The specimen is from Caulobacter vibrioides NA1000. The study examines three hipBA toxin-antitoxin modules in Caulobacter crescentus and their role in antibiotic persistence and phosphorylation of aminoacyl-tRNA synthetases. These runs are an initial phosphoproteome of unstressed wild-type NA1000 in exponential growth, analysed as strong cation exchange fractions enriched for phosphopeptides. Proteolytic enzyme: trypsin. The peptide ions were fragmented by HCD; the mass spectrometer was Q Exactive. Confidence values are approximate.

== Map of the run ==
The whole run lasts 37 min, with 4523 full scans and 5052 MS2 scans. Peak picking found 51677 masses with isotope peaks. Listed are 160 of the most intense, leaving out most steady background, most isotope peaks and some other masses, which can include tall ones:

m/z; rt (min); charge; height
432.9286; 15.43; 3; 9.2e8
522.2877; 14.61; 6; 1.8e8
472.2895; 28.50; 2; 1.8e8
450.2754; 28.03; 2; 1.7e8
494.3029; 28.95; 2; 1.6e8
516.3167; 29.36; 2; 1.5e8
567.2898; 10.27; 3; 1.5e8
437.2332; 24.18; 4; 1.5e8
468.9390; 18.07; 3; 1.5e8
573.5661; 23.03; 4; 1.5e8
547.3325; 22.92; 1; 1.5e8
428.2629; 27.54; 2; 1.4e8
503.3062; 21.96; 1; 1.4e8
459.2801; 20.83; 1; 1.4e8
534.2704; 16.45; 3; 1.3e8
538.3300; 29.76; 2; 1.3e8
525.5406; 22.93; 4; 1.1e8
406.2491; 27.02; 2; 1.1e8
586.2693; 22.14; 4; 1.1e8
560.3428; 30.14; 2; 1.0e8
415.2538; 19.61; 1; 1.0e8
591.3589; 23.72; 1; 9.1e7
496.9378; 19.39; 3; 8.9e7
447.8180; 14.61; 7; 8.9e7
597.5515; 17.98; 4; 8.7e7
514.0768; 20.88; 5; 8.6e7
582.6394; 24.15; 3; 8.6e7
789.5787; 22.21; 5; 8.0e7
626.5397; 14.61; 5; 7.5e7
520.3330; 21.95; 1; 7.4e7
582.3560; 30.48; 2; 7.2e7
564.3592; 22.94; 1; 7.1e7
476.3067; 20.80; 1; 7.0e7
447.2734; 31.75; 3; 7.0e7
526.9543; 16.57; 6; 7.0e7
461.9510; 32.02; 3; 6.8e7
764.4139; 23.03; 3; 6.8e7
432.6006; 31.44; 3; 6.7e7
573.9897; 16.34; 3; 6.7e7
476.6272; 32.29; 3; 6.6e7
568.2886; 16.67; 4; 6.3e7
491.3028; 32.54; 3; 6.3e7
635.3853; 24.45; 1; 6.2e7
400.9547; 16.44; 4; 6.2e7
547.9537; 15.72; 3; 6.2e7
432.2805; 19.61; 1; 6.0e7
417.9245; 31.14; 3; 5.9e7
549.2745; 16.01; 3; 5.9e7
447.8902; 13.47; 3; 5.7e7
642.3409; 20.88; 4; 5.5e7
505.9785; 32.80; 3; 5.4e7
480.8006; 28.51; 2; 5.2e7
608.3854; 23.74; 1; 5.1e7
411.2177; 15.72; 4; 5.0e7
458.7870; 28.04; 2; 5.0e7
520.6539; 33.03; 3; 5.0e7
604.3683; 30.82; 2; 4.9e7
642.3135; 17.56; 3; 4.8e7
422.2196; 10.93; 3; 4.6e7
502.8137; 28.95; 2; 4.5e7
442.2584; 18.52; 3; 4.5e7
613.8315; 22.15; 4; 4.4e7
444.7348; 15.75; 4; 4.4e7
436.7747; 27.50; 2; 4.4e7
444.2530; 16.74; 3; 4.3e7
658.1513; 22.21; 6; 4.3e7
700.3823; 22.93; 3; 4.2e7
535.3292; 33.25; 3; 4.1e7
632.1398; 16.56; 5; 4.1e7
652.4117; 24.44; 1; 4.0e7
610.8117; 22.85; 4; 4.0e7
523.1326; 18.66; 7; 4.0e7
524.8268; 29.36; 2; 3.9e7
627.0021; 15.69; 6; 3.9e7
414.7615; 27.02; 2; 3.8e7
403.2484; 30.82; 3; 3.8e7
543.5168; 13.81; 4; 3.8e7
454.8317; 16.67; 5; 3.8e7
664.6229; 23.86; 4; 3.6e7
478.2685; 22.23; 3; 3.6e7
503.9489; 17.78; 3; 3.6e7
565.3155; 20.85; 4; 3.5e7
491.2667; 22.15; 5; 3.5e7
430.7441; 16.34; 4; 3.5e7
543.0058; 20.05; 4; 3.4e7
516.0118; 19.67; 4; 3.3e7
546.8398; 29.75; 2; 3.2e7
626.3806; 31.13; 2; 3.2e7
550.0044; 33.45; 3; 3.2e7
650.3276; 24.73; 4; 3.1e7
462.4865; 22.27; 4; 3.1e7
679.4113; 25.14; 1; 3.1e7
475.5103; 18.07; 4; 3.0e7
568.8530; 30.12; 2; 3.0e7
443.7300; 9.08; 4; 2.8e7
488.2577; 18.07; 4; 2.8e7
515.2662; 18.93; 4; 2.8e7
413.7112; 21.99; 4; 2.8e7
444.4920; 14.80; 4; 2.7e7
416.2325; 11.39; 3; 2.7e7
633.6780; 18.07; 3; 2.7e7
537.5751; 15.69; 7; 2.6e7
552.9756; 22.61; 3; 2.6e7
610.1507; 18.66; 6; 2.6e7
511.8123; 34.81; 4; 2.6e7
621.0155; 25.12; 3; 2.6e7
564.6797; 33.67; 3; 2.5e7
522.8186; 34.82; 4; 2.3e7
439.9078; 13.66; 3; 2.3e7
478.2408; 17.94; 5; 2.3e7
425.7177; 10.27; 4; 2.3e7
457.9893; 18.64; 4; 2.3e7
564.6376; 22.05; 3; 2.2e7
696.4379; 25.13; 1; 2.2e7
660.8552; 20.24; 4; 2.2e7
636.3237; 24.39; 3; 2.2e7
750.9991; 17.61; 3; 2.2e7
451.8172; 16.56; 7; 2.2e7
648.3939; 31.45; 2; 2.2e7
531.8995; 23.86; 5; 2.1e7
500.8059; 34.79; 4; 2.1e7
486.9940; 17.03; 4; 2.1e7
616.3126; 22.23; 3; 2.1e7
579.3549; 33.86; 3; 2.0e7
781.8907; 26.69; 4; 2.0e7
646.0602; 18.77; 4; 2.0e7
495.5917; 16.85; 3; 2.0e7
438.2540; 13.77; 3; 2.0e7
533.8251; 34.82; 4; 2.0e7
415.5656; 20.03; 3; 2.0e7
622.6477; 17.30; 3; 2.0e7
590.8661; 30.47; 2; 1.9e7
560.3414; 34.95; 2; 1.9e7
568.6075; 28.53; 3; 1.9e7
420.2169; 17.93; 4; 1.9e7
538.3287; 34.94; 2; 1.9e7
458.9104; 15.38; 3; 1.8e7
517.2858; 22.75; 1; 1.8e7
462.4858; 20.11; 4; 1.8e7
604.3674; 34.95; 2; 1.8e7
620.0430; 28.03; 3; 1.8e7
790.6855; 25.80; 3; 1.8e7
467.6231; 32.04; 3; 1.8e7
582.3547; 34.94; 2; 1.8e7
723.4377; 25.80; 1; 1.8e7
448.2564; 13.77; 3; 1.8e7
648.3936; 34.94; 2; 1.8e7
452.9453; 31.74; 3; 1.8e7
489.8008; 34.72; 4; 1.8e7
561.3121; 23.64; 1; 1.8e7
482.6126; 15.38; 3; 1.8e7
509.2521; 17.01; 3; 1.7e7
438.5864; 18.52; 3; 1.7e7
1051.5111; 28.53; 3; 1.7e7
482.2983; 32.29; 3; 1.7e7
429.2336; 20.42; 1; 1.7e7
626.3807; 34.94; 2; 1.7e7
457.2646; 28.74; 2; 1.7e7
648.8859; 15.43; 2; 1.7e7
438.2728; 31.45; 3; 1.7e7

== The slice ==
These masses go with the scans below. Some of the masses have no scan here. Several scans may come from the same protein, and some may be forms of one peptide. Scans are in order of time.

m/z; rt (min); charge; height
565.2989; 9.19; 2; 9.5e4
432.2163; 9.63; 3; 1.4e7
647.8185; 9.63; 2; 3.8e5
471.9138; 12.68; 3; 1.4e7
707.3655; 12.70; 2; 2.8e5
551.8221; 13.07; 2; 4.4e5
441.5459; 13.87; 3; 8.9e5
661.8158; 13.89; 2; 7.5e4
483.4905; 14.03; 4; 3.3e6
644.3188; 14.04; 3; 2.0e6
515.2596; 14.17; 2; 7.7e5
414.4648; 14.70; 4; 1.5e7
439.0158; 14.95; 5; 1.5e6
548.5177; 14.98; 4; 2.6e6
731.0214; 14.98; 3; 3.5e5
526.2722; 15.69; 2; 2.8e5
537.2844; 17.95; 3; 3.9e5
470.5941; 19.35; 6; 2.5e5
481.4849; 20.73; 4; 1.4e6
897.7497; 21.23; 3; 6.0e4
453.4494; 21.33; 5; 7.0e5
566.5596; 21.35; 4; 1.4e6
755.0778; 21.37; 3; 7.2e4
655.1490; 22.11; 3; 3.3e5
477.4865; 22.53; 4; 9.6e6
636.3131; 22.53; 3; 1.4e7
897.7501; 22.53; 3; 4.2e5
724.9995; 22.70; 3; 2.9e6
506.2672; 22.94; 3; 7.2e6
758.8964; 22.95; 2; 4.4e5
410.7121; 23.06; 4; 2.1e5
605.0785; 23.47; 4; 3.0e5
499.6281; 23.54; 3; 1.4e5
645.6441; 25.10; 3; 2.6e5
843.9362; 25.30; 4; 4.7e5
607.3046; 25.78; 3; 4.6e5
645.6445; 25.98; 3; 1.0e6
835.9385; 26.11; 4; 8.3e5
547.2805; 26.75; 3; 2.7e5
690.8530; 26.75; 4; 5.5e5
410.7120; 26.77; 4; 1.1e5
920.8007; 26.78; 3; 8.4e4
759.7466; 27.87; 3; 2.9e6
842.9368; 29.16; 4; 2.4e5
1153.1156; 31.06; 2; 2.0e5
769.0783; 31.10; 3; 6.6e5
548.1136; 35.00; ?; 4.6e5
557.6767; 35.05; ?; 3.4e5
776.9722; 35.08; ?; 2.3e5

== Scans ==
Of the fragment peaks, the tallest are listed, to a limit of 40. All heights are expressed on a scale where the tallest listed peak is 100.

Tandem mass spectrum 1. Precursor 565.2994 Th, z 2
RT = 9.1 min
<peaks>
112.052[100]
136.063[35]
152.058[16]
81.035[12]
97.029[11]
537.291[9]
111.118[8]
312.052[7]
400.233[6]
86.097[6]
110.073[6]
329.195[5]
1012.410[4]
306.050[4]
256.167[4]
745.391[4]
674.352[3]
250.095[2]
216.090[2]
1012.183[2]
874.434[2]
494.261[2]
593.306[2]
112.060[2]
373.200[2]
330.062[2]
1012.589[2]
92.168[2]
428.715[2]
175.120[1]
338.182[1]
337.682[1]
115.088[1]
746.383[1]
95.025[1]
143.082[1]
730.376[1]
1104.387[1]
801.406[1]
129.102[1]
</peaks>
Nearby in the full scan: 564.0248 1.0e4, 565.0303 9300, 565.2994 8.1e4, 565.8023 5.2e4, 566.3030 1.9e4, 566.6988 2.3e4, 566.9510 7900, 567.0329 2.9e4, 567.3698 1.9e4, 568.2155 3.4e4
Ranked matches:
#1 AALEAHHAPGR	99%
Annotation:
537.291 y5
400.233 y4
86.097 imm L/I
110.073 imm H
329.195 y3
256.167 b3
745.391 y7
674.352 y6
874.434 y8
494.261 y9++
593.306 b6
373.200 y7++
428.715 y8-H2O++
175.120 y1
337.682 y6++
115.088 a2
143.082 b2
801.406 b8

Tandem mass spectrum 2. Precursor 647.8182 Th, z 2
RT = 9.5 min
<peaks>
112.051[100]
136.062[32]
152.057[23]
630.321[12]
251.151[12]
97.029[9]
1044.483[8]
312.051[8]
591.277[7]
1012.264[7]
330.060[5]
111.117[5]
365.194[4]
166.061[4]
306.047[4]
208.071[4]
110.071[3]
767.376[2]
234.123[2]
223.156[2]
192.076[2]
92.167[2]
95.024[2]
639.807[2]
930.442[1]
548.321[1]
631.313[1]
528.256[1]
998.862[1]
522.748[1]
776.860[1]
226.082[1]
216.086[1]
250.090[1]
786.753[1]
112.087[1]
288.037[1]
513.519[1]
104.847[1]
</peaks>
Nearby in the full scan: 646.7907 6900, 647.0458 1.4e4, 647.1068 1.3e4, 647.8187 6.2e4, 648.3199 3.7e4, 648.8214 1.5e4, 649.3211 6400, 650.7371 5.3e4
Ranked matches:
#1 IHNYHPATGER	99%
Annotation:
630.321 y6
251.151 b2
1044.483 y9
591.277 y10++
365.194 b3
110.071 imm H
767.376 y7
223.156 a2
930.442 y8
528.256 b4
522.748 y9++
112.087 imm R-NH3

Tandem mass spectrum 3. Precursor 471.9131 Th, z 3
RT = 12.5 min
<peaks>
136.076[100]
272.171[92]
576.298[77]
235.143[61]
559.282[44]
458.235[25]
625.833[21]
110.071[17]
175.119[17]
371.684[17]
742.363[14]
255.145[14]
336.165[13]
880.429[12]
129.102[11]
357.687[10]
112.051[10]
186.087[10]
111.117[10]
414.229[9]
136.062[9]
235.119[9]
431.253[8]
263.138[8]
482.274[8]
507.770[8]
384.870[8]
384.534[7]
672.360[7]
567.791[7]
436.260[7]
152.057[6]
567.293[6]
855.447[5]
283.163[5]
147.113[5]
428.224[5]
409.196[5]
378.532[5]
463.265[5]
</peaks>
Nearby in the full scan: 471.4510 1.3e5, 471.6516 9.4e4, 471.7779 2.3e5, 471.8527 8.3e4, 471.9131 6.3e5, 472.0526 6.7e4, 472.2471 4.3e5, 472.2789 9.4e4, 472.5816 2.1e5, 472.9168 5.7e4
Ranked matches:
#1 YVHRDALTGEPR	99%
Annotation:
136.076 imm Y
272.171 y2
576.298 y10++
235.143 a2
559.282 y5
458.235 y4
625.833 y11++
110.071 imm H
175.119 y1
371.684 b6++
742.363 b6
255.145 y2-NH3
336.165 b5++
263.138 b2
507.770 y9++
384.870 y10+++ iso1
384.534 y10+++
672.360 y6
567.791 y10-NH3++
567.293 y10-H2O++
855.447 b7
428.224 b7++
409.196 int. HRD

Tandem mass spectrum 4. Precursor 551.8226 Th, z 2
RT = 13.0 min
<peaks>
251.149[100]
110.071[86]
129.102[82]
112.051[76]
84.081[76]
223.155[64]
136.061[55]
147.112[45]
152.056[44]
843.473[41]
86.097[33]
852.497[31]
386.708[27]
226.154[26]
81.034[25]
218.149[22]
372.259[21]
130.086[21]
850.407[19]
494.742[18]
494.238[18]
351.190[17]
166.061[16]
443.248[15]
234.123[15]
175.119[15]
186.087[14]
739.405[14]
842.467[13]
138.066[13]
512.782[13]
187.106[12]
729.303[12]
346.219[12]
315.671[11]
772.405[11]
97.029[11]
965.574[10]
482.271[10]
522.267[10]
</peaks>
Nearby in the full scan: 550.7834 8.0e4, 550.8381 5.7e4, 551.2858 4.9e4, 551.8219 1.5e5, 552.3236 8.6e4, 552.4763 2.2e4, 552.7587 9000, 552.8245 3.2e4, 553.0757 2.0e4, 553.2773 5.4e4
Ranked matches:
#1 HLIEHAALAK	99%
Annotation:
251.149 b2
110.071 imm H
129.102 y1-H2O
84.081 imm K-NH3
223.155 a2
147.112 y1
86.097 imm L/I
852.497 y8
386.708 b7++
218.149 y2
130.086 y1-NH3
351.190 b6++
443.248 b8++
739.405 y7
346.219 b3-H2O
315.671 b5++
772.405 b7
965.574 y9

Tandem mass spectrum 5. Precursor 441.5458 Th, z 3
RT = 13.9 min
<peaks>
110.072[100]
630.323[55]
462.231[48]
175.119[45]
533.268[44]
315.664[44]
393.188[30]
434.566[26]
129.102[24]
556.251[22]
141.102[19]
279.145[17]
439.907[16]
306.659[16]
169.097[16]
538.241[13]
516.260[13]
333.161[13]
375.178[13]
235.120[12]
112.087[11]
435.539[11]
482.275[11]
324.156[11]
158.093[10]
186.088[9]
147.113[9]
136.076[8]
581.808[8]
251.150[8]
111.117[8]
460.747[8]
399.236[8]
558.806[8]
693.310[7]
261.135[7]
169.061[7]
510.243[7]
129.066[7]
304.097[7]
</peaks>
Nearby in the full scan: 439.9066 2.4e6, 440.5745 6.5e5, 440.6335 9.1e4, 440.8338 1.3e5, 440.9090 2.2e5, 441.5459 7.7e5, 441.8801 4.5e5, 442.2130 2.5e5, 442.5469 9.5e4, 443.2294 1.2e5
Compared with scan 2, this peptide measures about 27.99 Da heavier. The peaks in common include that scan's y6. Moved by the same mass: that scan's b2 to 279.145, b3 to 393.188, b4 to 556.251.
Ranked matches:
#1 [Formyl]-IHNYHPATGER	90%
Annotation:
110.072 imm H
630.323 y6
462.231 y4
175.119 y1
533.268 y5
315.664 y6++
393.188 b3
556.251 b4
141.102 int. PA-CO
279.145 b2
306.659 y6-H2O++
169.097 int. PA
538.241 b4-H2O
375.178 b3-H2O
235.120 int. HP
112.087 imm R-NH3
435.539 p-H2O+++
158.093 y1-NH3
136.076 imm Y
251.150 a2
693.310 b5
261.135 b2-H2O
510.243 b9++

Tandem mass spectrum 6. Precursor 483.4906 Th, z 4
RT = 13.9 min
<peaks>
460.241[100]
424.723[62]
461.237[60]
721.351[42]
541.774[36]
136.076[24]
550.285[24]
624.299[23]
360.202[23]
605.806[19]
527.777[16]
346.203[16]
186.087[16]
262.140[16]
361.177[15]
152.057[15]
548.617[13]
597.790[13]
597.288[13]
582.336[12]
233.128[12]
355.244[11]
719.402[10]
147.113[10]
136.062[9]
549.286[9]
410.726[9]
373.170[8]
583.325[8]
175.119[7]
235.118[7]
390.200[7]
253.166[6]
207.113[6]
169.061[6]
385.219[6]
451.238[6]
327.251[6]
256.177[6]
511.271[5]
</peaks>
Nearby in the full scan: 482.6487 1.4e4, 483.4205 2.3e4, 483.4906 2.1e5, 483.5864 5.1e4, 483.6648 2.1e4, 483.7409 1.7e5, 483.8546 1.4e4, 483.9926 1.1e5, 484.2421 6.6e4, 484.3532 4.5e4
Ranked matches:
#1 LRPSAGHEAYQPYAQDK	99%
Annotation:
460.241 b9++
424.723 b8++
461.237 y4
721.351 y6
541.774 b10++
136.076 imm Y
624.299 y5
360.202 b7++
605.806 b11++
262.140 y2
361.177 y6++
597.790 b11-NH3++ iso1
597.288 b11-NH3++
582.336 b6
719.402 b7
147.113 y1
373.170 y3-NH3
175.119 b3-H2O++
390.200 y3
253.166 b2-NH3
451.238 b9-H2O++

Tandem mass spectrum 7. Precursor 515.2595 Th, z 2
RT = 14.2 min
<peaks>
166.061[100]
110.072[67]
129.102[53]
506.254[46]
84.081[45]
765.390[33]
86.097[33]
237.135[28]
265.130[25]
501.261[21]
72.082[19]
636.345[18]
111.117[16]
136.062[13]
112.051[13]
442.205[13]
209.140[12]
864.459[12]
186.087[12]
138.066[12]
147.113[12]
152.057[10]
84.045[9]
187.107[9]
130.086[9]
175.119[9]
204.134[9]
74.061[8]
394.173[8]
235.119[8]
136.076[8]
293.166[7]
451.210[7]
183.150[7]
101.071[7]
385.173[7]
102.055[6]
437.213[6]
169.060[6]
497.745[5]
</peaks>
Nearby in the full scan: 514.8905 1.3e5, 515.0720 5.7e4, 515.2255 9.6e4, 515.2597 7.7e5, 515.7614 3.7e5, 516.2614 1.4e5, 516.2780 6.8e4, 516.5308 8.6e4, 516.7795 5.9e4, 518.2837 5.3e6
Ranked matches:
#1 [Formyl]-HVEFREGK	90%
Annotation:
166.061 b1
110.072 imm H
129.102 y1-H2O
506.254 p-H2O++
84.081 imm K-NH3
765.390 y6
237.135 a2
265.130 b2
72.082 imm V
636.345 y5
442.205 b7++
864.459 y7
138.066 a1
147.113 y1
84.045 imm E-H2O
187.107 y2-NH3
130.086 y1-NH3
204.134 y2
394.173 b3
102.055 imm E

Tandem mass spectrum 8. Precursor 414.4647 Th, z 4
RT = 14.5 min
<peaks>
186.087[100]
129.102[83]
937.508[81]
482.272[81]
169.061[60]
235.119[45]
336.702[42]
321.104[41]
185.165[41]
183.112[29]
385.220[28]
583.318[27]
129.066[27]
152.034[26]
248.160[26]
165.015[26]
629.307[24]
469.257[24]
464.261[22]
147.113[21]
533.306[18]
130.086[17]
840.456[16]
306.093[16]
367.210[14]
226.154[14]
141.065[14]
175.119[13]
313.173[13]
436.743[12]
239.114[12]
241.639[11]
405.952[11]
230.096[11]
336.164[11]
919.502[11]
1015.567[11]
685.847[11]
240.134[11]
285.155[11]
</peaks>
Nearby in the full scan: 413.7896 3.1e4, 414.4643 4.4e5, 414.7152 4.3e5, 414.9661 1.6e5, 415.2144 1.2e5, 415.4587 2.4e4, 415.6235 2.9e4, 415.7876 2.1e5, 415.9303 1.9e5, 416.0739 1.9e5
Ranked matches: unassigned

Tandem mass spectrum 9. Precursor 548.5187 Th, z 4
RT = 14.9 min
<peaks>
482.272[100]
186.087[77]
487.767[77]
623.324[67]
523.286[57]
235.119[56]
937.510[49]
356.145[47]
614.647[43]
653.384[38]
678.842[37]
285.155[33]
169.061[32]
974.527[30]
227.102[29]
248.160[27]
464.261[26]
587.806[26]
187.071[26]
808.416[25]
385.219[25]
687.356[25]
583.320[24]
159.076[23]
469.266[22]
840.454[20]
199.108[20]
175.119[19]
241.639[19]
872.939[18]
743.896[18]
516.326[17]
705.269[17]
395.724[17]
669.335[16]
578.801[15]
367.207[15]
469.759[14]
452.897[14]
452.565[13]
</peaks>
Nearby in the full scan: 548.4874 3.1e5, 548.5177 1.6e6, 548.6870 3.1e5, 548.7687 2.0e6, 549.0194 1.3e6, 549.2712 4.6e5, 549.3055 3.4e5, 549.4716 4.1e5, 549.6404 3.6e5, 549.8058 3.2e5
Ranked matches:
#1 GEYPEEIQAEAPSHHVNKR	99%
Annotation:
487.767 y8++
623.324 y11++
523.286 y9++
356.145 int. PEE
614.647 y16+++
653.384 y5
678.842 y12-NH3++
169.061 b2-H2O
974.527 y8
227.102 int. PE
587.806 y10++
187.071 b2
808.416 y14++
687.356 y12++
159.076 a2
199.108 int. PE-CO
175.119 y1
872.939 y15++
743.896 y13++
516.326 y4
705.269 b6
395.724 y6++
578.801 y10-H2O++

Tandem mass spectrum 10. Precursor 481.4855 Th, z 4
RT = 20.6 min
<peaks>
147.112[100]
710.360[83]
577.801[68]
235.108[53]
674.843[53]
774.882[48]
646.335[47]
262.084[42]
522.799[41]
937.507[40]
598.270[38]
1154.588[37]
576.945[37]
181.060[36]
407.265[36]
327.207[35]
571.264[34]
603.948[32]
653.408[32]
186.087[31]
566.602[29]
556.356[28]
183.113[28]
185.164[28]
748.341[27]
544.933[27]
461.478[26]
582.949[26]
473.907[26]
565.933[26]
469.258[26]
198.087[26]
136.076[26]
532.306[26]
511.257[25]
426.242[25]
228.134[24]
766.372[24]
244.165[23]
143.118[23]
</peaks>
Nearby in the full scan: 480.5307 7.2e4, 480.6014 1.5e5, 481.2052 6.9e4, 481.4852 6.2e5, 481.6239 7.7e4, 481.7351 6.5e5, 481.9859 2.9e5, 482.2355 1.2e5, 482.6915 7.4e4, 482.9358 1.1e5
Ranked matches:
#1 INM[Oxidation]EAGHGGASGRFDFLK	99%
Annotation:
147.112 y1
710.360 y14++
577.801 y11++
674.843 y13++
774.882 y15++
646.335 y12++
262.084 int. NM[Oxidation]
1154.588 y11
407.265 y3
603.948 y17+++
186.087 int. GGA
473.907 y14+++
565.933 y16+++
228.134 b2
766.372 y15-NH3++

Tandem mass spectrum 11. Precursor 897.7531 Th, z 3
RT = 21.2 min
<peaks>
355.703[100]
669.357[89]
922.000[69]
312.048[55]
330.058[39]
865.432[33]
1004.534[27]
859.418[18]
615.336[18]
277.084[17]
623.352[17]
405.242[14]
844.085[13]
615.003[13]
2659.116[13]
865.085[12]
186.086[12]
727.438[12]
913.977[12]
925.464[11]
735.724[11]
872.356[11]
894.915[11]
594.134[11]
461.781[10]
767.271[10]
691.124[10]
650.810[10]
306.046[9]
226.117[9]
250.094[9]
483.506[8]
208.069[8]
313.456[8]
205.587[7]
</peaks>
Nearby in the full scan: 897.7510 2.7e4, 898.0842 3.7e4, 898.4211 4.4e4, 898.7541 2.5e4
Ranked matches:
#1 MELECY[Phospho]PTENRPPEIVPGRPQR	60%
Annotation:
355.703 y6++
922.000 y16++
623.352 y11++
405.242 y7++
865.085 p-H3PO4+++
461.781 y8++

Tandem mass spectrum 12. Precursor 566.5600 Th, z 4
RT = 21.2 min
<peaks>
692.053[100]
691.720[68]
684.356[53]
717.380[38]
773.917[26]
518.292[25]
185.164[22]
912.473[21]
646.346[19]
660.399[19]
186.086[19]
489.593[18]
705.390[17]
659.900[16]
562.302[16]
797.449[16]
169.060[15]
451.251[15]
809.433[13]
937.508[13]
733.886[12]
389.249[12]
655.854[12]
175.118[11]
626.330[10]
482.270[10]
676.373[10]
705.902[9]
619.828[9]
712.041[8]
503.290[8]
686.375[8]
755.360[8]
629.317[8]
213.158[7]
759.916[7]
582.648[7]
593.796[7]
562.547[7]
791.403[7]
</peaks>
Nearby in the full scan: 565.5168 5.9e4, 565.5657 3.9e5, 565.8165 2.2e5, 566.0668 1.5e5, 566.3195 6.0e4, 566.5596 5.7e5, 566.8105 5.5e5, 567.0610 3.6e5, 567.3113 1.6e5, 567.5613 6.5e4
Ranked matches:
#1 LVVRDVDDLERVHAQELTR	99%
Annotation:
684.356 y17+++
717.380 y6
773.917 b13++
518.292 y4
185.164 a2
912.473 b8
646.346 y5
489.593 y12+++
705.390 b12++
562.302 p-NH3++++
797.449 b7
451.251 y11+++
809.433 b14++
733.886 y12++
389.249 y3
655.854 b11++
175.118 y1
676.373 y11++
619.828 y10++
629.317 y5-NH3
213.158 b2
582.648 b15+++
562.547 p-NH3++++ iso1
791.403 y13++

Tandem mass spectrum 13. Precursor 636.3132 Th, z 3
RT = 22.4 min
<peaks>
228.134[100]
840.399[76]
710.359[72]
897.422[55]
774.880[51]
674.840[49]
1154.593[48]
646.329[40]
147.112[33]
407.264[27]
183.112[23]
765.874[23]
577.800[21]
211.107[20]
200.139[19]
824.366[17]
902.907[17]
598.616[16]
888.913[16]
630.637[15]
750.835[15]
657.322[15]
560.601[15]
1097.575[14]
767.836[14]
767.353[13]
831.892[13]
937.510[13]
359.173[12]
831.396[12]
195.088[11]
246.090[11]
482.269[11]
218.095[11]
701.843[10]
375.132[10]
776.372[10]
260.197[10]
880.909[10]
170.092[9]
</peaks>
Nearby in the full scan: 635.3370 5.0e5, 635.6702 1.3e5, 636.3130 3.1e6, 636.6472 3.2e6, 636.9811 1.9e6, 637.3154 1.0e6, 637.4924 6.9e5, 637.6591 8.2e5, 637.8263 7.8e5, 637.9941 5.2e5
Relative to scan 10, the neutral mass is about 16.00 Da lighter. Recurring here: scan 10's y1, y3, y11, y11++, y12++, y13++, y14++ and y15++. Moved by the same mass, divided by the ion's charge: that scan's y16+++ to 560.601, y17+++ to 598.616.
Ranked matches:
#1 INMEAGHGGASGRFDFLK	99%
Annotation:
228.134 b2
840.399 y16++
710.359 y14++
897.422 y17++
774.880 y15++
674.840 y13++
1154.593 y11
646.329 y12++
147.112 y1
407.264 y3
765.874 y15-H2O++
577.800 y11++
211.107 b2-NH3
200.139 a2
824.366 b16++
598.616 y17+++
888.913 y17-NH3++
630.637 p-NH3+++
750.835 b15++
560.601 y16+++
1097.575 y10
831.892 y16-NH3++
359.173 b3
831.396 y16-H2O++
195.088 int. GH
246.090 int. NM
218.095 int. NM-CO
701.843 y14-NH3++
375.132 int. NME
260.197 y2
880.909 b17++

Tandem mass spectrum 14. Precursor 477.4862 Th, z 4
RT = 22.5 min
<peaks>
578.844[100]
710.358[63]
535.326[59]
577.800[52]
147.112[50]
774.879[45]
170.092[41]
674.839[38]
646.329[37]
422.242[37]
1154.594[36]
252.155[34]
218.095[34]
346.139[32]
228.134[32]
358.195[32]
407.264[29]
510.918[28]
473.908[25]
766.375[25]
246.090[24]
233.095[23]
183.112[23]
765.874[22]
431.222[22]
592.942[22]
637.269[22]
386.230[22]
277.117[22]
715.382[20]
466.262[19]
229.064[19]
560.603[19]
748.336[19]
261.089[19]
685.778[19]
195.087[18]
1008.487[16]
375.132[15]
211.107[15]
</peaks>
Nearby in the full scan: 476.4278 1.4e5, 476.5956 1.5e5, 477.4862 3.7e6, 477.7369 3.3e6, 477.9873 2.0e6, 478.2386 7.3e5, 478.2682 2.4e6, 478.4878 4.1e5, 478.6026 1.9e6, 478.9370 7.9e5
Same neutral mass as scan 13, at another charge and at about the same time. The peaks in common include scan 13's y3, y11, y11++, y12++, y13++, y14++, y15++ and y16+++.
Ranked matches:
#1 INMEAGHGGASGRFDFLK	90%
Annotation:
710.358 y14++
577.800 y11++
147.112 y1
774.879 y15++
674.839 y13++
646.329 y12++
1154.594 y11
218.095 int. NM-CO
228.134 b2
407.264 y3
473.908 y14+++
766.375 y15-H2O++ iso1
246.090 int. NM
233.095 int. ME-CO
765.874 y15-H2O++
431.222 y12+++
560.603 y16+++
261.089 int. ME
195.087 int. GH
375.132 int. NME
211.107 b2-NH3

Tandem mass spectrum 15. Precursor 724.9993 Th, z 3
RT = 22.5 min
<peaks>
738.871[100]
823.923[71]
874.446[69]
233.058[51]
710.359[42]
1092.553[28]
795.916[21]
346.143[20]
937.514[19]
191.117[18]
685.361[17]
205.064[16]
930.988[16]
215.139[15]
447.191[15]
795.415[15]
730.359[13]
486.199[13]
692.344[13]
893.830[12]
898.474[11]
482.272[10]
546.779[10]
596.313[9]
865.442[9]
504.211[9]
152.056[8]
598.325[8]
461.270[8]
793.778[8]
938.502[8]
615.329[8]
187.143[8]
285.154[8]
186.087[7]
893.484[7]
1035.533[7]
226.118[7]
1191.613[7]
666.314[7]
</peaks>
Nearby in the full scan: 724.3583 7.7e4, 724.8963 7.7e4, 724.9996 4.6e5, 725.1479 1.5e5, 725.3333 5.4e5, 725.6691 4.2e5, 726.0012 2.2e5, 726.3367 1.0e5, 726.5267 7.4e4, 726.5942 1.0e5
Ranked matches:
#1 CELT[Phospho]GIGPMVGHNVSHSNIK	99%
Annotation:
738.871 y14++
823.923 y16++
233.058 b2
710.359 y13++
1092.553 y10
795.916 y15++ iso1
346.143 b3
685.361 y6
205.064 a2
795.415 y15++
730.359 y14-NH3++
486.199 b5-H3PO4
692.344 p-H3PO4+++
898.474 y8
546.779 y10++
596.313 y11++
865.442 y17-H3PO4++
598.325 y5
461.270 y4
1035.533 y9
1191.613 y11

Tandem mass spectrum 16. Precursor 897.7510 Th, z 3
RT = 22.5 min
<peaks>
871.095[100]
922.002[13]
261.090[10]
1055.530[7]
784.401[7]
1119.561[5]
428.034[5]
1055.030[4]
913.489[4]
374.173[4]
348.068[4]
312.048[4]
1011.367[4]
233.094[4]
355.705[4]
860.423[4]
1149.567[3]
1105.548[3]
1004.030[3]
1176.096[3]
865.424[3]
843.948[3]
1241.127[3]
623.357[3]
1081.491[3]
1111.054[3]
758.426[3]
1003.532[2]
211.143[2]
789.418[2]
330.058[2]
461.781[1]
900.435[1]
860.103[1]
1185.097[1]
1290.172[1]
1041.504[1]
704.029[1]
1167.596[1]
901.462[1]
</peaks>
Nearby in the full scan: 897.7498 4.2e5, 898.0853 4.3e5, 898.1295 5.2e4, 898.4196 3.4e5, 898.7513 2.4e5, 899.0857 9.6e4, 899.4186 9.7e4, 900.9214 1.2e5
Ranked matches:
#1 MELECY[Phospho]PTENRPPEIVPGRPQR	90%
Annotation:
922.002 y16++
261.090 b2
913.489 y16-NH3++
374.173 b3
233.094 a2
355.705 y6++
623.357 y11++
758.426 y13++
461.781 y8++

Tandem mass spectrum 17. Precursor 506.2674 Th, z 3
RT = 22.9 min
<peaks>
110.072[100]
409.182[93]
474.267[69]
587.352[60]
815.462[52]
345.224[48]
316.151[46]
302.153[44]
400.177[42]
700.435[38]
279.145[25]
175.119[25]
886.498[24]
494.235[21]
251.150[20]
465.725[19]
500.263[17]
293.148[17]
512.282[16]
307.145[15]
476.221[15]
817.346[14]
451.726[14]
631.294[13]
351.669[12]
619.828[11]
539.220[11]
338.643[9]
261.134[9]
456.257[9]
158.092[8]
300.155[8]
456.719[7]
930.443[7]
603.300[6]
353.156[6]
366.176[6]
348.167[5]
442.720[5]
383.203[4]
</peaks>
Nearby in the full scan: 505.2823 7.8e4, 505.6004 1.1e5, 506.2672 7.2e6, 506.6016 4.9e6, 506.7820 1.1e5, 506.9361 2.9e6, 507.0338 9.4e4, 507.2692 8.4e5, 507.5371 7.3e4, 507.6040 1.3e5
Ranked matches:
#1 [Formyl]-LHSQHADLLEGIR	90%
Annotation:
110.072 imm H
409.182 b7++
474.267 y4
587.352 y5
815.462 y7
345.224 y3
316.151 b5++
400.177 b7-H2O++
700.435 y6
279.145 b2
175.119 y1
886.498 y8
494.235 b4
251.150 a2
465.725 b8++
500.263 p-H2O+++
512.282 y9++
307.145 b5-H2O++
476.221 b4-H2O
631.294 b5
351.669 b6++
619.828 y11++
261.134 b2-H2O
456.257 y4-H2O
158.092 y1-NH3
300.155 int. ADL
456.719 b8-H2O++
930.443 b8
603.300 a5
353.156 int. HSQ
366.176 b3
348.167 b3-H2O

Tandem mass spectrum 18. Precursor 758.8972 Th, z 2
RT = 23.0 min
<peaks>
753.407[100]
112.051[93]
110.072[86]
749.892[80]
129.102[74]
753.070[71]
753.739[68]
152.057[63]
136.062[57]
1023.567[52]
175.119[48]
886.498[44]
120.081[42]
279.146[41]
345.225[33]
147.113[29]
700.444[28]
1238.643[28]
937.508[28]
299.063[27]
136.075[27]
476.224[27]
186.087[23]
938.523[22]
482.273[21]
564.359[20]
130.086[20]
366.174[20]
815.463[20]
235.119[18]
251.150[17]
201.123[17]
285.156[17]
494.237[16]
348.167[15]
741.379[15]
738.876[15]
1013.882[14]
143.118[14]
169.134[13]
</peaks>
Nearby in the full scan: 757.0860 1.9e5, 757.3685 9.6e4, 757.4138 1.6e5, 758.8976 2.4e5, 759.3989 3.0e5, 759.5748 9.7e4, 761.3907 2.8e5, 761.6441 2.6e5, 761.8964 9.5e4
Same neutral mass as scan 17, at another charge and at about the same time. Shared peaks include that scan's b2, b3, b4, y1, y3, y6, y7 and y8.
Ranked matches:
#1 [Formyl]-LHSQHADLLEGIR	90%
Annotation:
110.072 imm H
749.892 p-H2O++
1023.567 y9
175.119 y1
886.498 y8
279.146 b2
345.225 y3
700.444 y6
1238.643 y11
476.224 b4-H2O
366.174 b3
815.463 y7
251.150 a2
494.237 b4
348.167 b3-H2O

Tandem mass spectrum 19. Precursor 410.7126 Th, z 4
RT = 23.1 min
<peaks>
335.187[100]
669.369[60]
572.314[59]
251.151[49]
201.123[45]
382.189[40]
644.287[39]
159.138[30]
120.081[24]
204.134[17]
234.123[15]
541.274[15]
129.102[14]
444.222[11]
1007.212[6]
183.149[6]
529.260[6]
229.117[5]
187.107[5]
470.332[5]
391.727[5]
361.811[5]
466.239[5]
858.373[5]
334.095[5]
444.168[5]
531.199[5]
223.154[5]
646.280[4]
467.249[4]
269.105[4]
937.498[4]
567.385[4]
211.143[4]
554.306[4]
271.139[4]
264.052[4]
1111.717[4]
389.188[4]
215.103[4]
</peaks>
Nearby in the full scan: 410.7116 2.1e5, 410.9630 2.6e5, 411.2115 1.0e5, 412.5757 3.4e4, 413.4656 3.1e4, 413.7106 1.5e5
Ranked matches:
#1 LHMFDVDLPPRDGK	99%
Annotation:
335.187 y6++
669.369 y6
572.314 y5
251.151 b2
201.123 int. DL-CO
382.189 b3
644.287 b5
120.081 imm F
204.134 y2
129.102 y1-H2O
183.149 int. LP-CO
529.260 b4
229.117 int. DL
187.107 y2-NH3
391.727 y7++
466.239 int. PPRD
858.373 b7
531.199 int. HMFD
223.154 a2
269.105 int. HM
211.143 int. LP
554.306 y5-H2O
215.103 int. DV

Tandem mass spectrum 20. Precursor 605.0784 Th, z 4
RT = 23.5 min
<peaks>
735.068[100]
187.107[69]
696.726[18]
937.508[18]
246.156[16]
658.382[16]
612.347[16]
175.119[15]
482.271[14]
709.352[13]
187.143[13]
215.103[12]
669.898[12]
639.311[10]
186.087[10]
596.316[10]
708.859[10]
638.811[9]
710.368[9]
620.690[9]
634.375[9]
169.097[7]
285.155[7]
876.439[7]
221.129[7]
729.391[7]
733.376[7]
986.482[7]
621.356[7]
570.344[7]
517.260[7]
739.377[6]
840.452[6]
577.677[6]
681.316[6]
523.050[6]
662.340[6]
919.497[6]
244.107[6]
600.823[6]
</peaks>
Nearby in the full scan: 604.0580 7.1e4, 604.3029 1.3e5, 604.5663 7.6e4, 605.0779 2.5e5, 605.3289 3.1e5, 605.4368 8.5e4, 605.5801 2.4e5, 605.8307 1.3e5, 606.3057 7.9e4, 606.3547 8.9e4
Ranked matches:
#1 DVDDLERVHAQELTRIPGVVR	90%
Annotation:
735.068 y19+++
187.107 a2
696.726 y18+++
658.382 y17+++
175.119 y1
215.103 b2
669.898 y12++
620.690 y16+++
634.375 y11++
570.344 y10++
577.677 y15+++
600.823 p-NH3++++

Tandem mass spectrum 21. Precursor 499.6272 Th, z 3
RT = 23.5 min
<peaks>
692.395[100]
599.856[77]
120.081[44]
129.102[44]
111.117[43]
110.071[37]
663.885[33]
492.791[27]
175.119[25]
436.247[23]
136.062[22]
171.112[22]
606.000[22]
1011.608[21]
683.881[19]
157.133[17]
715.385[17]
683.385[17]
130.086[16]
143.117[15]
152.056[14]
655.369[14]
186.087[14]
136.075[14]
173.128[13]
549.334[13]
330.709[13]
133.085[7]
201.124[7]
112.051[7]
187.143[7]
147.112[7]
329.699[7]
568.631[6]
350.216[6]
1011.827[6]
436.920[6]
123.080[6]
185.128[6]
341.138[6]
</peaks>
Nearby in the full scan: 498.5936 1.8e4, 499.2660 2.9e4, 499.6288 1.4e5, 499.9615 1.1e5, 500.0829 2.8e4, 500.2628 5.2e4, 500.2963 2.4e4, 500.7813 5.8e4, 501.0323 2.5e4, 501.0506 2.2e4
Ranked matches:
#1 LGQTIIRPSIGWR	99%
Annotation:
692.395 y12++
599.856 y10++
663.885 y11++
492.791 y8++
175.119 y1
436.247 y7++
171.112 b2
683.881 y12-NH3++
715.385 y6
683.385 y12-H2O++
143.117 a2
655.369 y11-NH3++
186.087 int. GQ
173.128 int. SI-CO
549.334 y9++
201.124 int. SI

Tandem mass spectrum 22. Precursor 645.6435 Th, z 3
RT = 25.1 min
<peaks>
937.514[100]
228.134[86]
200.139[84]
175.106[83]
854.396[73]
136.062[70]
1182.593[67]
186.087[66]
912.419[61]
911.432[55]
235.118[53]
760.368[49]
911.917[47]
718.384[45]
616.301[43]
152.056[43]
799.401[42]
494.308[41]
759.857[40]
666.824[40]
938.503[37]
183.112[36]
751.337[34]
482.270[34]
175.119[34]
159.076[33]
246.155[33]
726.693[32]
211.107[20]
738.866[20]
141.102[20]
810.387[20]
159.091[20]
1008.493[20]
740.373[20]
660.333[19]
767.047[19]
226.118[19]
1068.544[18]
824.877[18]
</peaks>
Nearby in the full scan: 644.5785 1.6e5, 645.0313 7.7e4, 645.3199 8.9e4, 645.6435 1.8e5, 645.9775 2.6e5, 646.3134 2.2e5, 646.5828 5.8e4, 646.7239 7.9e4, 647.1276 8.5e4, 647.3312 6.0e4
Ranked matches:
#1 INMEAGHGGASGRFDFLK[Formyl]	35%
Annotation:
228.134 b2
200.139 a2
175.106 y1
854.396 y16++
1182.593 y11
186.087 int. GGA
911.432 y17++
211.107 b2-NH3
660.333 y12++
1068.544 y9

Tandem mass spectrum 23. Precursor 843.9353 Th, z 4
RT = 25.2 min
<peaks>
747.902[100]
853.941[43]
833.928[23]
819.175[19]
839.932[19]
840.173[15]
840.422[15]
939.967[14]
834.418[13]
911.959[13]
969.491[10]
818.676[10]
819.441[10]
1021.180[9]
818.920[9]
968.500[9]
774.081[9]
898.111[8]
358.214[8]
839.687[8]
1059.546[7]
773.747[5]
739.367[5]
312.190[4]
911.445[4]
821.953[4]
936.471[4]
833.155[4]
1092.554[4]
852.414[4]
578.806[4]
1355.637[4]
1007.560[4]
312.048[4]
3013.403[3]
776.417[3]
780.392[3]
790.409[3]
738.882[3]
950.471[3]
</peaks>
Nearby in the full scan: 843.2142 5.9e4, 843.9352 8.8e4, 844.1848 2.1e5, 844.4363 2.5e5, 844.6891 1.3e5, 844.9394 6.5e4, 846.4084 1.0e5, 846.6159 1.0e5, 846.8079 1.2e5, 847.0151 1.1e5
Ranked matches:
#1 TPLGTVLHTGDW[Dioxidation]KIDPDPQLGAPTDEAAIRR	35%
Annotation:
747.902 y14++
853.941 y16++
833.928 b15++
819.175 y30++++ iso2
839.932 p-NH3++++ iso1
939.967 b17++
818.676 y30++++
1021.180 y28+++
818.920 y30++++ iso1
968.500 y26+++
358.214 y6++
839.687 p-NH3++++
312.190 b3
911.445 y17++
1092.554 b11
578.806 y11++
776.417 b14++

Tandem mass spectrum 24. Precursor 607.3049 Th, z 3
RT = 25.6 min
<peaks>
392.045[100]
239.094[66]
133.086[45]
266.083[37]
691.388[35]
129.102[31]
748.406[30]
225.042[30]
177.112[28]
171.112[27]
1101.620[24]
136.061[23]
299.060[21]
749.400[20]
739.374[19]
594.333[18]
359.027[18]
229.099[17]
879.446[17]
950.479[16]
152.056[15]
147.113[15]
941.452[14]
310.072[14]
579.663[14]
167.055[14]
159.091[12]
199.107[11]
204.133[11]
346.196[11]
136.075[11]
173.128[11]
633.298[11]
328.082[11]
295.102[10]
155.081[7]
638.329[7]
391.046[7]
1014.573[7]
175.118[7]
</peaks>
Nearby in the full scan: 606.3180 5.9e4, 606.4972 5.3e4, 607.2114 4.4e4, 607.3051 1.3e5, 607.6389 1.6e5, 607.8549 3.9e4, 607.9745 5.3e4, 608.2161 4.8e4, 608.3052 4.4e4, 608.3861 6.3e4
Ranked matches:
#1 TPPGWSLMAMGPPNHVK	99%
Annotation:
691.388 y6
129.102 y1-H2O
748.406 y7
171.112 a2
739.374 b7
594.333 y5
879.446 y8
950.479 y9
147.113 y1
941.452 b9
159.091 imm W
199.107 b2
346.196 y6++
638.329 int. PPGWSL

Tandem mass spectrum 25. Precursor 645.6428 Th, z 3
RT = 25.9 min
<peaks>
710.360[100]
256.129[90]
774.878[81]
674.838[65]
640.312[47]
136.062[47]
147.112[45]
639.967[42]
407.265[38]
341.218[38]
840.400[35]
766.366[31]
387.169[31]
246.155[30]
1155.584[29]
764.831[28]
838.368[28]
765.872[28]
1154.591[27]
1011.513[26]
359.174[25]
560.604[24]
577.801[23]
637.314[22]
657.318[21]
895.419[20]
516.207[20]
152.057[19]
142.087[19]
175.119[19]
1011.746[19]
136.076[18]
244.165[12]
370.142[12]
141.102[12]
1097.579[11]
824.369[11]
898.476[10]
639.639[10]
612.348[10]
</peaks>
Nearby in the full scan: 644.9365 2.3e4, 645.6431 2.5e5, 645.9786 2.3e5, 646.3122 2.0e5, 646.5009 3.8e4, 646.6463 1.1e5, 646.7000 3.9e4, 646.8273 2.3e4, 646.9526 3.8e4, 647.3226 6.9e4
Relative to scan 13, this peptide measures about 27.99 Da heavier. Shared peaks include scan 13's y10, y11, y11++, y13++, y14++, y15++, y16++ and y16+++. Moved by the same mass, divided by the ion's charge: scan 13's b2 to 256.129, b3 to 387.169, b15++ to 764.831, b16++ to 838.368.
Ranked matches:
#1 [Formyl]-INMEAGHGGASGRFDFLK	85%
Annotation:
710.360 y14++
256.129 b2
774.878 y15++
674.838 y13++
147.112 y1
639.967 p-NH3+++
407.265 y3
840.400 y16++
766.366 y15-NH3++
387.169 b3
764.831 b15++
838.368 b16++
765.872 y15-H2O++
1154.591 y11
359.174 a3
560.604 y16+++
577.801 y11++
516.207 b4
142.087 b1
370.142 b3-NH3
1097.579 y10
639.639 p-H2O+++

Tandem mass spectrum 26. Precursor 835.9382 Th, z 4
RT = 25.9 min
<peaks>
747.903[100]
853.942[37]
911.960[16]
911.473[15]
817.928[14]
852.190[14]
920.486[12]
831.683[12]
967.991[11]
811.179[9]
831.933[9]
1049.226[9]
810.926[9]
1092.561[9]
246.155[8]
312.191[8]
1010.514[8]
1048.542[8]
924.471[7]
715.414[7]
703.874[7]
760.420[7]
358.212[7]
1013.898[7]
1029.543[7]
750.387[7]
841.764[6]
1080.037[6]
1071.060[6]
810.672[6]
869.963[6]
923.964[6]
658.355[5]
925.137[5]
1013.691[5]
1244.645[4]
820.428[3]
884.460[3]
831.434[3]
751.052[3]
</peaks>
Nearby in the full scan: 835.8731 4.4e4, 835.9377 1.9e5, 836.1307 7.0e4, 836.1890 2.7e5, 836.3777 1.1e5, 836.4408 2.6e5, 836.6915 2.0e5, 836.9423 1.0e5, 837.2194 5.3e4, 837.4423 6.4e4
Ranked matches:
#1 TPLGTVLHTGDWKIDPDPQLGAPTDEAAIRR	60%
Annotation:
747.903 y14++
853.942 y16++
817.928 b15++
831.683 p-NH3++++
967.991 y18++
811.179 y30++++ iso2
831.933 p-NH3++++ iso1
810.926 y30++++ iso1
1092.561 b11
312.191 b3
1010.514 y28+++
924.471 b17++ iso1
715.414 y6
703.874 b13++
760.420 b14++
358.212 y6++
750.387 y20+++
810.672 y30++++
923.964 b17++
831.434 p-H2O++++

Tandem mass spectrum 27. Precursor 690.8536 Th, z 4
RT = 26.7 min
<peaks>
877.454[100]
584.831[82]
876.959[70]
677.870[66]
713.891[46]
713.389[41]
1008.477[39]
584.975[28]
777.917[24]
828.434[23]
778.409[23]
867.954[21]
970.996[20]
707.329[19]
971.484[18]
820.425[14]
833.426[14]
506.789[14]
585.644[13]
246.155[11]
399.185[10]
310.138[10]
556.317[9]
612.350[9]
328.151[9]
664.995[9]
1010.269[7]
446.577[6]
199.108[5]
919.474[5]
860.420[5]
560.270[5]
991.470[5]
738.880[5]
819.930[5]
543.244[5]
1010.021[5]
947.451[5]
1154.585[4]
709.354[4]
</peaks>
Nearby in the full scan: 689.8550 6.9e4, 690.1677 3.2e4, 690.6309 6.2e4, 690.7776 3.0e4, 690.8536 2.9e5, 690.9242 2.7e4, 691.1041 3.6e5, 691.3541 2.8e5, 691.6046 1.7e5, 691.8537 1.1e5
Ranked matches:
#1 KTDTNFLGMPTEAWGVSNNVRPGLR	99%
Annotation:
877.454 b8
584.831 y11++
876.959 y16++
677.870 y12++
713.891 y13++ iso1
713.389 y13++
1008.477 b9
584.975 y16+++
777.917 y14++
828.434 y15++
867.954 y16-H2O++
970.996 y18++
707.329 b6
820.425 b7
506.789 y9++
399.185 int. PTEA
556.317 y10++
328.151 b3-NH3
199.108 int. PT
860.420 b8-NH3
560.270 b5
991.470 b9-NH3
819.930 y15-NH3++
543.244 b5-NH3

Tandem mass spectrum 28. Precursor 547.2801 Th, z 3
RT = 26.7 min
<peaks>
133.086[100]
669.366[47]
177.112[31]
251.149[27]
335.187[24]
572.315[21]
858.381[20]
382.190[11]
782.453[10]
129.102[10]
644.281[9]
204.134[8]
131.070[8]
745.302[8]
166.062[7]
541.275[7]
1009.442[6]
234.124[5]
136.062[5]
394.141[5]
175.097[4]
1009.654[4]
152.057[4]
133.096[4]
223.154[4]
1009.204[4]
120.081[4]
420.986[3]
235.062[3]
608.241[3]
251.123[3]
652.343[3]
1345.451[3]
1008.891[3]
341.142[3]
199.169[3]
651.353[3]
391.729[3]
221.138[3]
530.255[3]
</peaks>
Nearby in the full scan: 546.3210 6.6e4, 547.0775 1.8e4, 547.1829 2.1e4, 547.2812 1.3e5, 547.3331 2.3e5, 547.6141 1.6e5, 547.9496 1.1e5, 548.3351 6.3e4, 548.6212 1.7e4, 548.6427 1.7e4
The same neutral mass as scan 19, at another charge, but 4 min later. Recurring here: that scan's b3, b5, b7, y2, y5, y6, y6++ and y7++.
Ranked matches:
#1 LHMFDVDLPPRDGK	99%
Annotation:
669.366 y6
251.149 b2
335.187 y6++
572.315 y5
858.381 b7
382.190 b3
782.453 y7
129.102 y1-H2O
644.281 b5
204.134 y2
541.275 p-H2O+++
394.141 int. MFD
223.154 a2
120.081 imm F
652.343 y6-NH3
651.353 y6-H2O
391.729 y7++

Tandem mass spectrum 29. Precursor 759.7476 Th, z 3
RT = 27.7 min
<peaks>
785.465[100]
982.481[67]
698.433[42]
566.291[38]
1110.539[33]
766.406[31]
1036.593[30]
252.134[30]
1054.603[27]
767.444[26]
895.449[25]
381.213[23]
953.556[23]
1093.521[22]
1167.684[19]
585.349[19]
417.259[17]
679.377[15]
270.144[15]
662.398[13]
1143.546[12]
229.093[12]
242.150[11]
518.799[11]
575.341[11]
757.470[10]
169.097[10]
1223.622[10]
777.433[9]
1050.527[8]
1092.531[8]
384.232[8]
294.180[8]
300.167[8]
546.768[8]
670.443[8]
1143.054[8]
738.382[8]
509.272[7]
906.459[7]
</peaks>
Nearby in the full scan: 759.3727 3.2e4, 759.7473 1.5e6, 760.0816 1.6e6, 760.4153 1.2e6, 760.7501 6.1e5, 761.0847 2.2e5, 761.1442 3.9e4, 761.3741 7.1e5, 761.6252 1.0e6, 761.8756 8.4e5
Ranked matches:
#1 RFLPALSPATLQSESLGQSFK	99%
Annotation:
785.465 b7
982.481 y9
698.433 b6
566.291 y5
1110.539 y10
766.406 y7
1036.593 b10-H2O
252.134 int. PAT-H2O
1054.603 b10
895.449 y8
381.213 y3
953.556 b9
1093.521 y10-NH3
1167.684 b11
585.349 b5
417.259 b3
679.377 y6
270.144 int. PAT
242.150 int. LQ
518.799 b10-H2O++
575.341 b11-H2O++
757.470 a7
169.097 int. PA
1223.622 y11
1092.531 y10-H2O
384.232 b7-H2O++
294.180 y2
546.768 y10-H2O++
670.443 a6
509.272 y4

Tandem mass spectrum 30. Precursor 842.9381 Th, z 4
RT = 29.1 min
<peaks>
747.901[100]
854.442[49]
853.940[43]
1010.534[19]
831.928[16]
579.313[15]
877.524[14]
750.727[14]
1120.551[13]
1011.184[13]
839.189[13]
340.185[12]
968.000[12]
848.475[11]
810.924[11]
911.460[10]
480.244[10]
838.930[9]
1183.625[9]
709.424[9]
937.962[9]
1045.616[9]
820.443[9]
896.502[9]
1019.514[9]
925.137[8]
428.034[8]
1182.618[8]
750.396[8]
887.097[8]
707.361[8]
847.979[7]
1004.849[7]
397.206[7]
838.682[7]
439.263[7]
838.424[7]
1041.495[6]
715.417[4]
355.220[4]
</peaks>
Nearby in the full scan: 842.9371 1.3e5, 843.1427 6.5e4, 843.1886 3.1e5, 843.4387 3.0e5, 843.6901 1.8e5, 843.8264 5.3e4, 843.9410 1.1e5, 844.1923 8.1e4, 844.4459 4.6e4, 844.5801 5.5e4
Ranked matches:
#1 [Formyl]-TPLGTVLHTGDWKIDPDPQLGAPTDEAAIRR	35%
Annotation:
747.901 y14++
854.442 y16++ iso1
853.940 y16++
1010.534 y28+++
831.928 b15++
579.313 b6-H2O
750.727 y20+++ iso1
1120.551 b11
839.189 p-NH3++++ iso2
340.185 b3
968.000 y18++
911.460 y17++
480.244 b5-H2O
838.930 p-NH3++++ iso1
937.962 b17++
1182.618 y21++
750.396 y20+++
887.097 y24+++
397.206 b4
838.682 p-NH3++++
838.424 p-H2O++++
715.417 y6

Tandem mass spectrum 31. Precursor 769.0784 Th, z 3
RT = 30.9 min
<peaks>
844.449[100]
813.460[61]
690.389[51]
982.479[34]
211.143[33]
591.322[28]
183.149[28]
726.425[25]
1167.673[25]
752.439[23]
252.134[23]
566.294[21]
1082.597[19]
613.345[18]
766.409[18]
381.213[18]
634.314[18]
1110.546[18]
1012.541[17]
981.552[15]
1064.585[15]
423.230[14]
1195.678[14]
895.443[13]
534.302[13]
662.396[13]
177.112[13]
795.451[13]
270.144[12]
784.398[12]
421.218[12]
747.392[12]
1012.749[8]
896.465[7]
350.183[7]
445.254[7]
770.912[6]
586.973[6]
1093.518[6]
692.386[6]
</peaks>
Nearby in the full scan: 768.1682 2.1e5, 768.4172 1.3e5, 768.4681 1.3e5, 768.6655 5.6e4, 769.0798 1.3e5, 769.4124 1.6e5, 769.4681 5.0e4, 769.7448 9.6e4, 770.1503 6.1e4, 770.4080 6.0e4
Compared with scan 29, this peptide measures about 27.99 Da heavier. Recurring here: that scan's y3, y5, y7, y8, y9 and y10. Shifted by that mass: that scan's b3 to 445.254, b5 to 613.345, b6 to 726.425, b7 to 813.460, b9 to 981.552.
Ranked matches:
#1 [Formyl]-RFLPALSPATLQSESLGQSFK	65%
Annotation:
813.460 b7
982.479 y9
726.425 b6
252.134 int. PAT-H2O
566.294 y5
1082.597 b10
613.345 b5
766.409 y7
381.213 y3
1110.546 y10
981.552 b9
1064.585 b10-H2O
1195.678 b11
895.443 y8
795.451 b7-H2O
270.144 int. PAT
445.254 b3
1093.518 y10-NH3

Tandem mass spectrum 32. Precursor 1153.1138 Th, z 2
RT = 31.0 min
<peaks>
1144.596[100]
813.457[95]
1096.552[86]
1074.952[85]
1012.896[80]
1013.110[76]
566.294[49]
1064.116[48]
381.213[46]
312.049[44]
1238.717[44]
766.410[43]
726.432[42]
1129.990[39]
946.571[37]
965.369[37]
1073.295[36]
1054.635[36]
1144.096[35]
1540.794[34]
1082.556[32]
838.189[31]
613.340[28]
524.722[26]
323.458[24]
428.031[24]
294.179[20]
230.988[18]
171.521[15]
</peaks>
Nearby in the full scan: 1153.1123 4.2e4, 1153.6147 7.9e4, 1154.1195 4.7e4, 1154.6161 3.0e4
Ranked matches:
#1 [Formyl]-RFLPALSPATLQSESLGQSFK	30%
Annotation:
1144.596 p-NH3++
813.457 b7
566.294 y5
381.213 y3
766.410 y7
726.432 b6
1144.096 p-H2O++
613.340 b5
294.179 y2

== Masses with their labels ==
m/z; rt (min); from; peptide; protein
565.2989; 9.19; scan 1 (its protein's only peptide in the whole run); AALEAHHAPGR; trpC (rests on one peptide)
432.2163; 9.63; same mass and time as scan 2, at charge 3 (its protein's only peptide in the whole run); IHNYHPATGER; xylC (rests on one peptide)
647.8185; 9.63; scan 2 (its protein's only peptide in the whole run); IHNYHPATGER; xylC (rests on one peptide)
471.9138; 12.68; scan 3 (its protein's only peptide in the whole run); YVHRDALTGEPR; Thiol:disulfide interchange protein dsbA (A0A0H3C562) (rests on one peptide)
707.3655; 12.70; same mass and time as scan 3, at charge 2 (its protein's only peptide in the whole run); YVHRDALTGEPR; Thiol:disulfide interchange protein dsbA (A0A0H3C562) (rests on one peptide)
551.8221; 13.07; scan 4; HLIEHAALAK; Metal-dependent hydrolase (A0A0H3C8R5)
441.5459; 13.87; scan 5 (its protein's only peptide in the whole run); [Formyl]-IHNYHPATGER; xylC (rests on one peptide)
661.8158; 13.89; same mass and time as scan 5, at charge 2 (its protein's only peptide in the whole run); [Formyl]-IHNYHPATGER; xylC (rests on one peptide)
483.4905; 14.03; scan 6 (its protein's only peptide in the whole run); LRPSAGHEAYQPYAQDK; hmgA (rests on one peptide)
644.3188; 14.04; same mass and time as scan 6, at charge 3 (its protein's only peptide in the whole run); LRPSAGHEAYQPYAQDK; hmgA (rests on one peptide)
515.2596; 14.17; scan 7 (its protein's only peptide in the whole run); [Formyl]-HVEFREGK; rpmG (rests on one peptide)
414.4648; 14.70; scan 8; unlabelled; -
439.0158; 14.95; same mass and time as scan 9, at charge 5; GEYPEEIQAEAPSHHVNKR; Uncharacterized protein (A0A0H3C3T1)
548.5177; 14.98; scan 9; GEYPEEIQAEAPSHHVNKR; Uncharacterized protein (A0A0H3C3T1)
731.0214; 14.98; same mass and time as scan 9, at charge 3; GEYPEEIQAEAPSHHVNKR; Uncharacterized protein (A0A0H3C3T1)
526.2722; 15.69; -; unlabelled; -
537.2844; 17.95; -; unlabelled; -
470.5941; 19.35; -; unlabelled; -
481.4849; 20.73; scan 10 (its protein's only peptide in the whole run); INM[Oxidation]EAGHGGASGRFDFLK; ptrB (rests on one peptide)
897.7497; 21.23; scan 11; MELECY[Phospho]PTENRPPEIVPGRPQR (uncertain); Uncharacterized protein (A0A0H3C3T1), if the peptide is right
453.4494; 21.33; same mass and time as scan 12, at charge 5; LVVRDVDDLERVHAQELTR; AsnC-family transcriptional regulator (A0A0H3CFN2)
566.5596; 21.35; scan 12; LVVRDVDDLERVHAQELTR; AsnC-family transcriptional regulator (A0A0H3CFN2)
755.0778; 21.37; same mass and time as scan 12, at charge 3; LVVRDVDDLERVHAQELTR; AsnC-family transcriptional regulator (A0A0H3CFN2)
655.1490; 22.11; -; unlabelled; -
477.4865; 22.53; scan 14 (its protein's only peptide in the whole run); INMEAGHGGASGRFDFLK; ptrB (rests on one peptide)
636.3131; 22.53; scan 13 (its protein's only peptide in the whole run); INMEAGHGGASGRFDFLK; ptrB (rests on one peptide)
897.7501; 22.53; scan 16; MELECY[Phospho]PTENRPPEIVPGRPQR; Uncharacterized protein (A0A0H3C3T1)
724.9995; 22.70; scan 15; CELT[Phospho]GIGPMVGHNVSHSNIK; rpmB
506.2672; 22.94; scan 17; [Formyl]-LHSQHADLLEGIR; atpA
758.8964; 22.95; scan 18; [Formyl]-LHSQHADLLEGIR; atpA
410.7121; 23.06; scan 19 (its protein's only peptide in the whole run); LHMFDVDLPPRDGK; Carbon-nitrogen hydrolase family protein (A0A0H3C805) (rests on one peptide)
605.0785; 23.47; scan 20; DVDDLERVHAQELTRIPGVVR; AsnC-family transcriptional regulator (A0A0H3CFN2)
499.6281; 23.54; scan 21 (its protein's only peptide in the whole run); LGQTIIRPSIGWR; DUF2490 domain-containing protein (A0A0H3C723) (rests on one peptide)
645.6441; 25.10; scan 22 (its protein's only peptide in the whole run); INMEAGHGGASGRFDFLK[Formyl] (only a guess); ptrB, if the peptide is right (rests on one peptide)
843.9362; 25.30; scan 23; TPLGTVLHTGDW[Dioxidation]KIDPDPQLGAPTDEAAIRR (only a guess); Metal-dependent hydrolase (A0A0H3C8R5), if the peptide is right
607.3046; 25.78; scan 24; TPPGWSLMAMGPPNHVK; Uncharacterized protein (A0A0H3C3T1)
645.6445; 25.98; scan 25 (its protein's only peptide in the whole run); [Formyl]-INMEAGHGGASGRFDFLK; ptrB (rests on one peptide)
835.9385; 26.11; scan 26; TPLGTVLHTGDWKIDPDPQLGAPTDEAAIRR (uncertain); Metal-dependent hydrolase (A0A0H3C8R5), if the peptide is right
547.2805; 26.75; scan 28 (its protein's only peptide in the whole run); LHMFDVDLPPRDGK; Carbon-nitrogen hydrolase family protein (A0A0H3C805) (rests on one peptide)
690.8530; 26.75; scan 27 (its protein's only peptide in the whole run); KTDTNFLGMPTEAWGVSNNVRPGLR; DUF2141 domain-containing protein (A0A0H3CC23) (rests on one peptide)
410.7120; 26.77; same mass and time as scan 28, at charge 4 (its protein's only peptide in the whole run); LHMFDVDLPPRDGK; Carbon-nitrogen hydrolase family protein (A0A0H3C805) (rests on one peptide)
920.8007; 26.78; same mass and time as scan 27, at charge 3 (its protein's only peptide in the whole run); KTDTNFLGMPTEAWGVSNNVRPGLR; DUF2141 domain-containing protein (A0A0H3CC23) (rests on one peptide)
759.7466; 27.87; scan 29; RFLPALSPATLQSESLGQSFK; rpmB
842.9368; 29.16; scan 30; [Formyl]-TPLGTVLHTGDWKIDPDPQLGAPTDEAAIRR (only a guess); Metal-dependent hydrolase (A0A0H3C8R5), if the peptide is right
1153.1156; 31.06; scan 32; [Formyl]-RFLPALSPATLQSESLGQSFK (only a guess); rpmB, if the peptide is right
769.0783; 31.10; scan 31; [Formyl]-RFLPALSPATLQSESLGQSFK (uncertain); rpmB, if the peptide is right
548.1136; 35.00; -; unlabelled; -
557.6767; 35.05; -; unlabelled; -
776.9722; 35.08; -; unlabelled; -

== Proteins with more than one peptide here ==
- Scans 9, 16 and 24: 3 peptides of Uncharacterized protein (CCNA_00111, A0A0H3C3T1). These scans cover residues 1-22, 102-118 and 221-239 of its 248 residues. Scan 11 may belong here too.
- Scans 12 and 20: 2 peptides of AsnC-family transcriptional regulator (CCNA_03688, A0A0H3CFN2). These scans cover residues 115-139 of its 157 residues.
- Scans 15 and 29: 2 peptides of Large ribosomal subunit protein bL28 (rpmB, B8H0R5). These scans cover residues 5-24 and 28-48 of its 99 residues. Scans 31 and 32 may belong here too.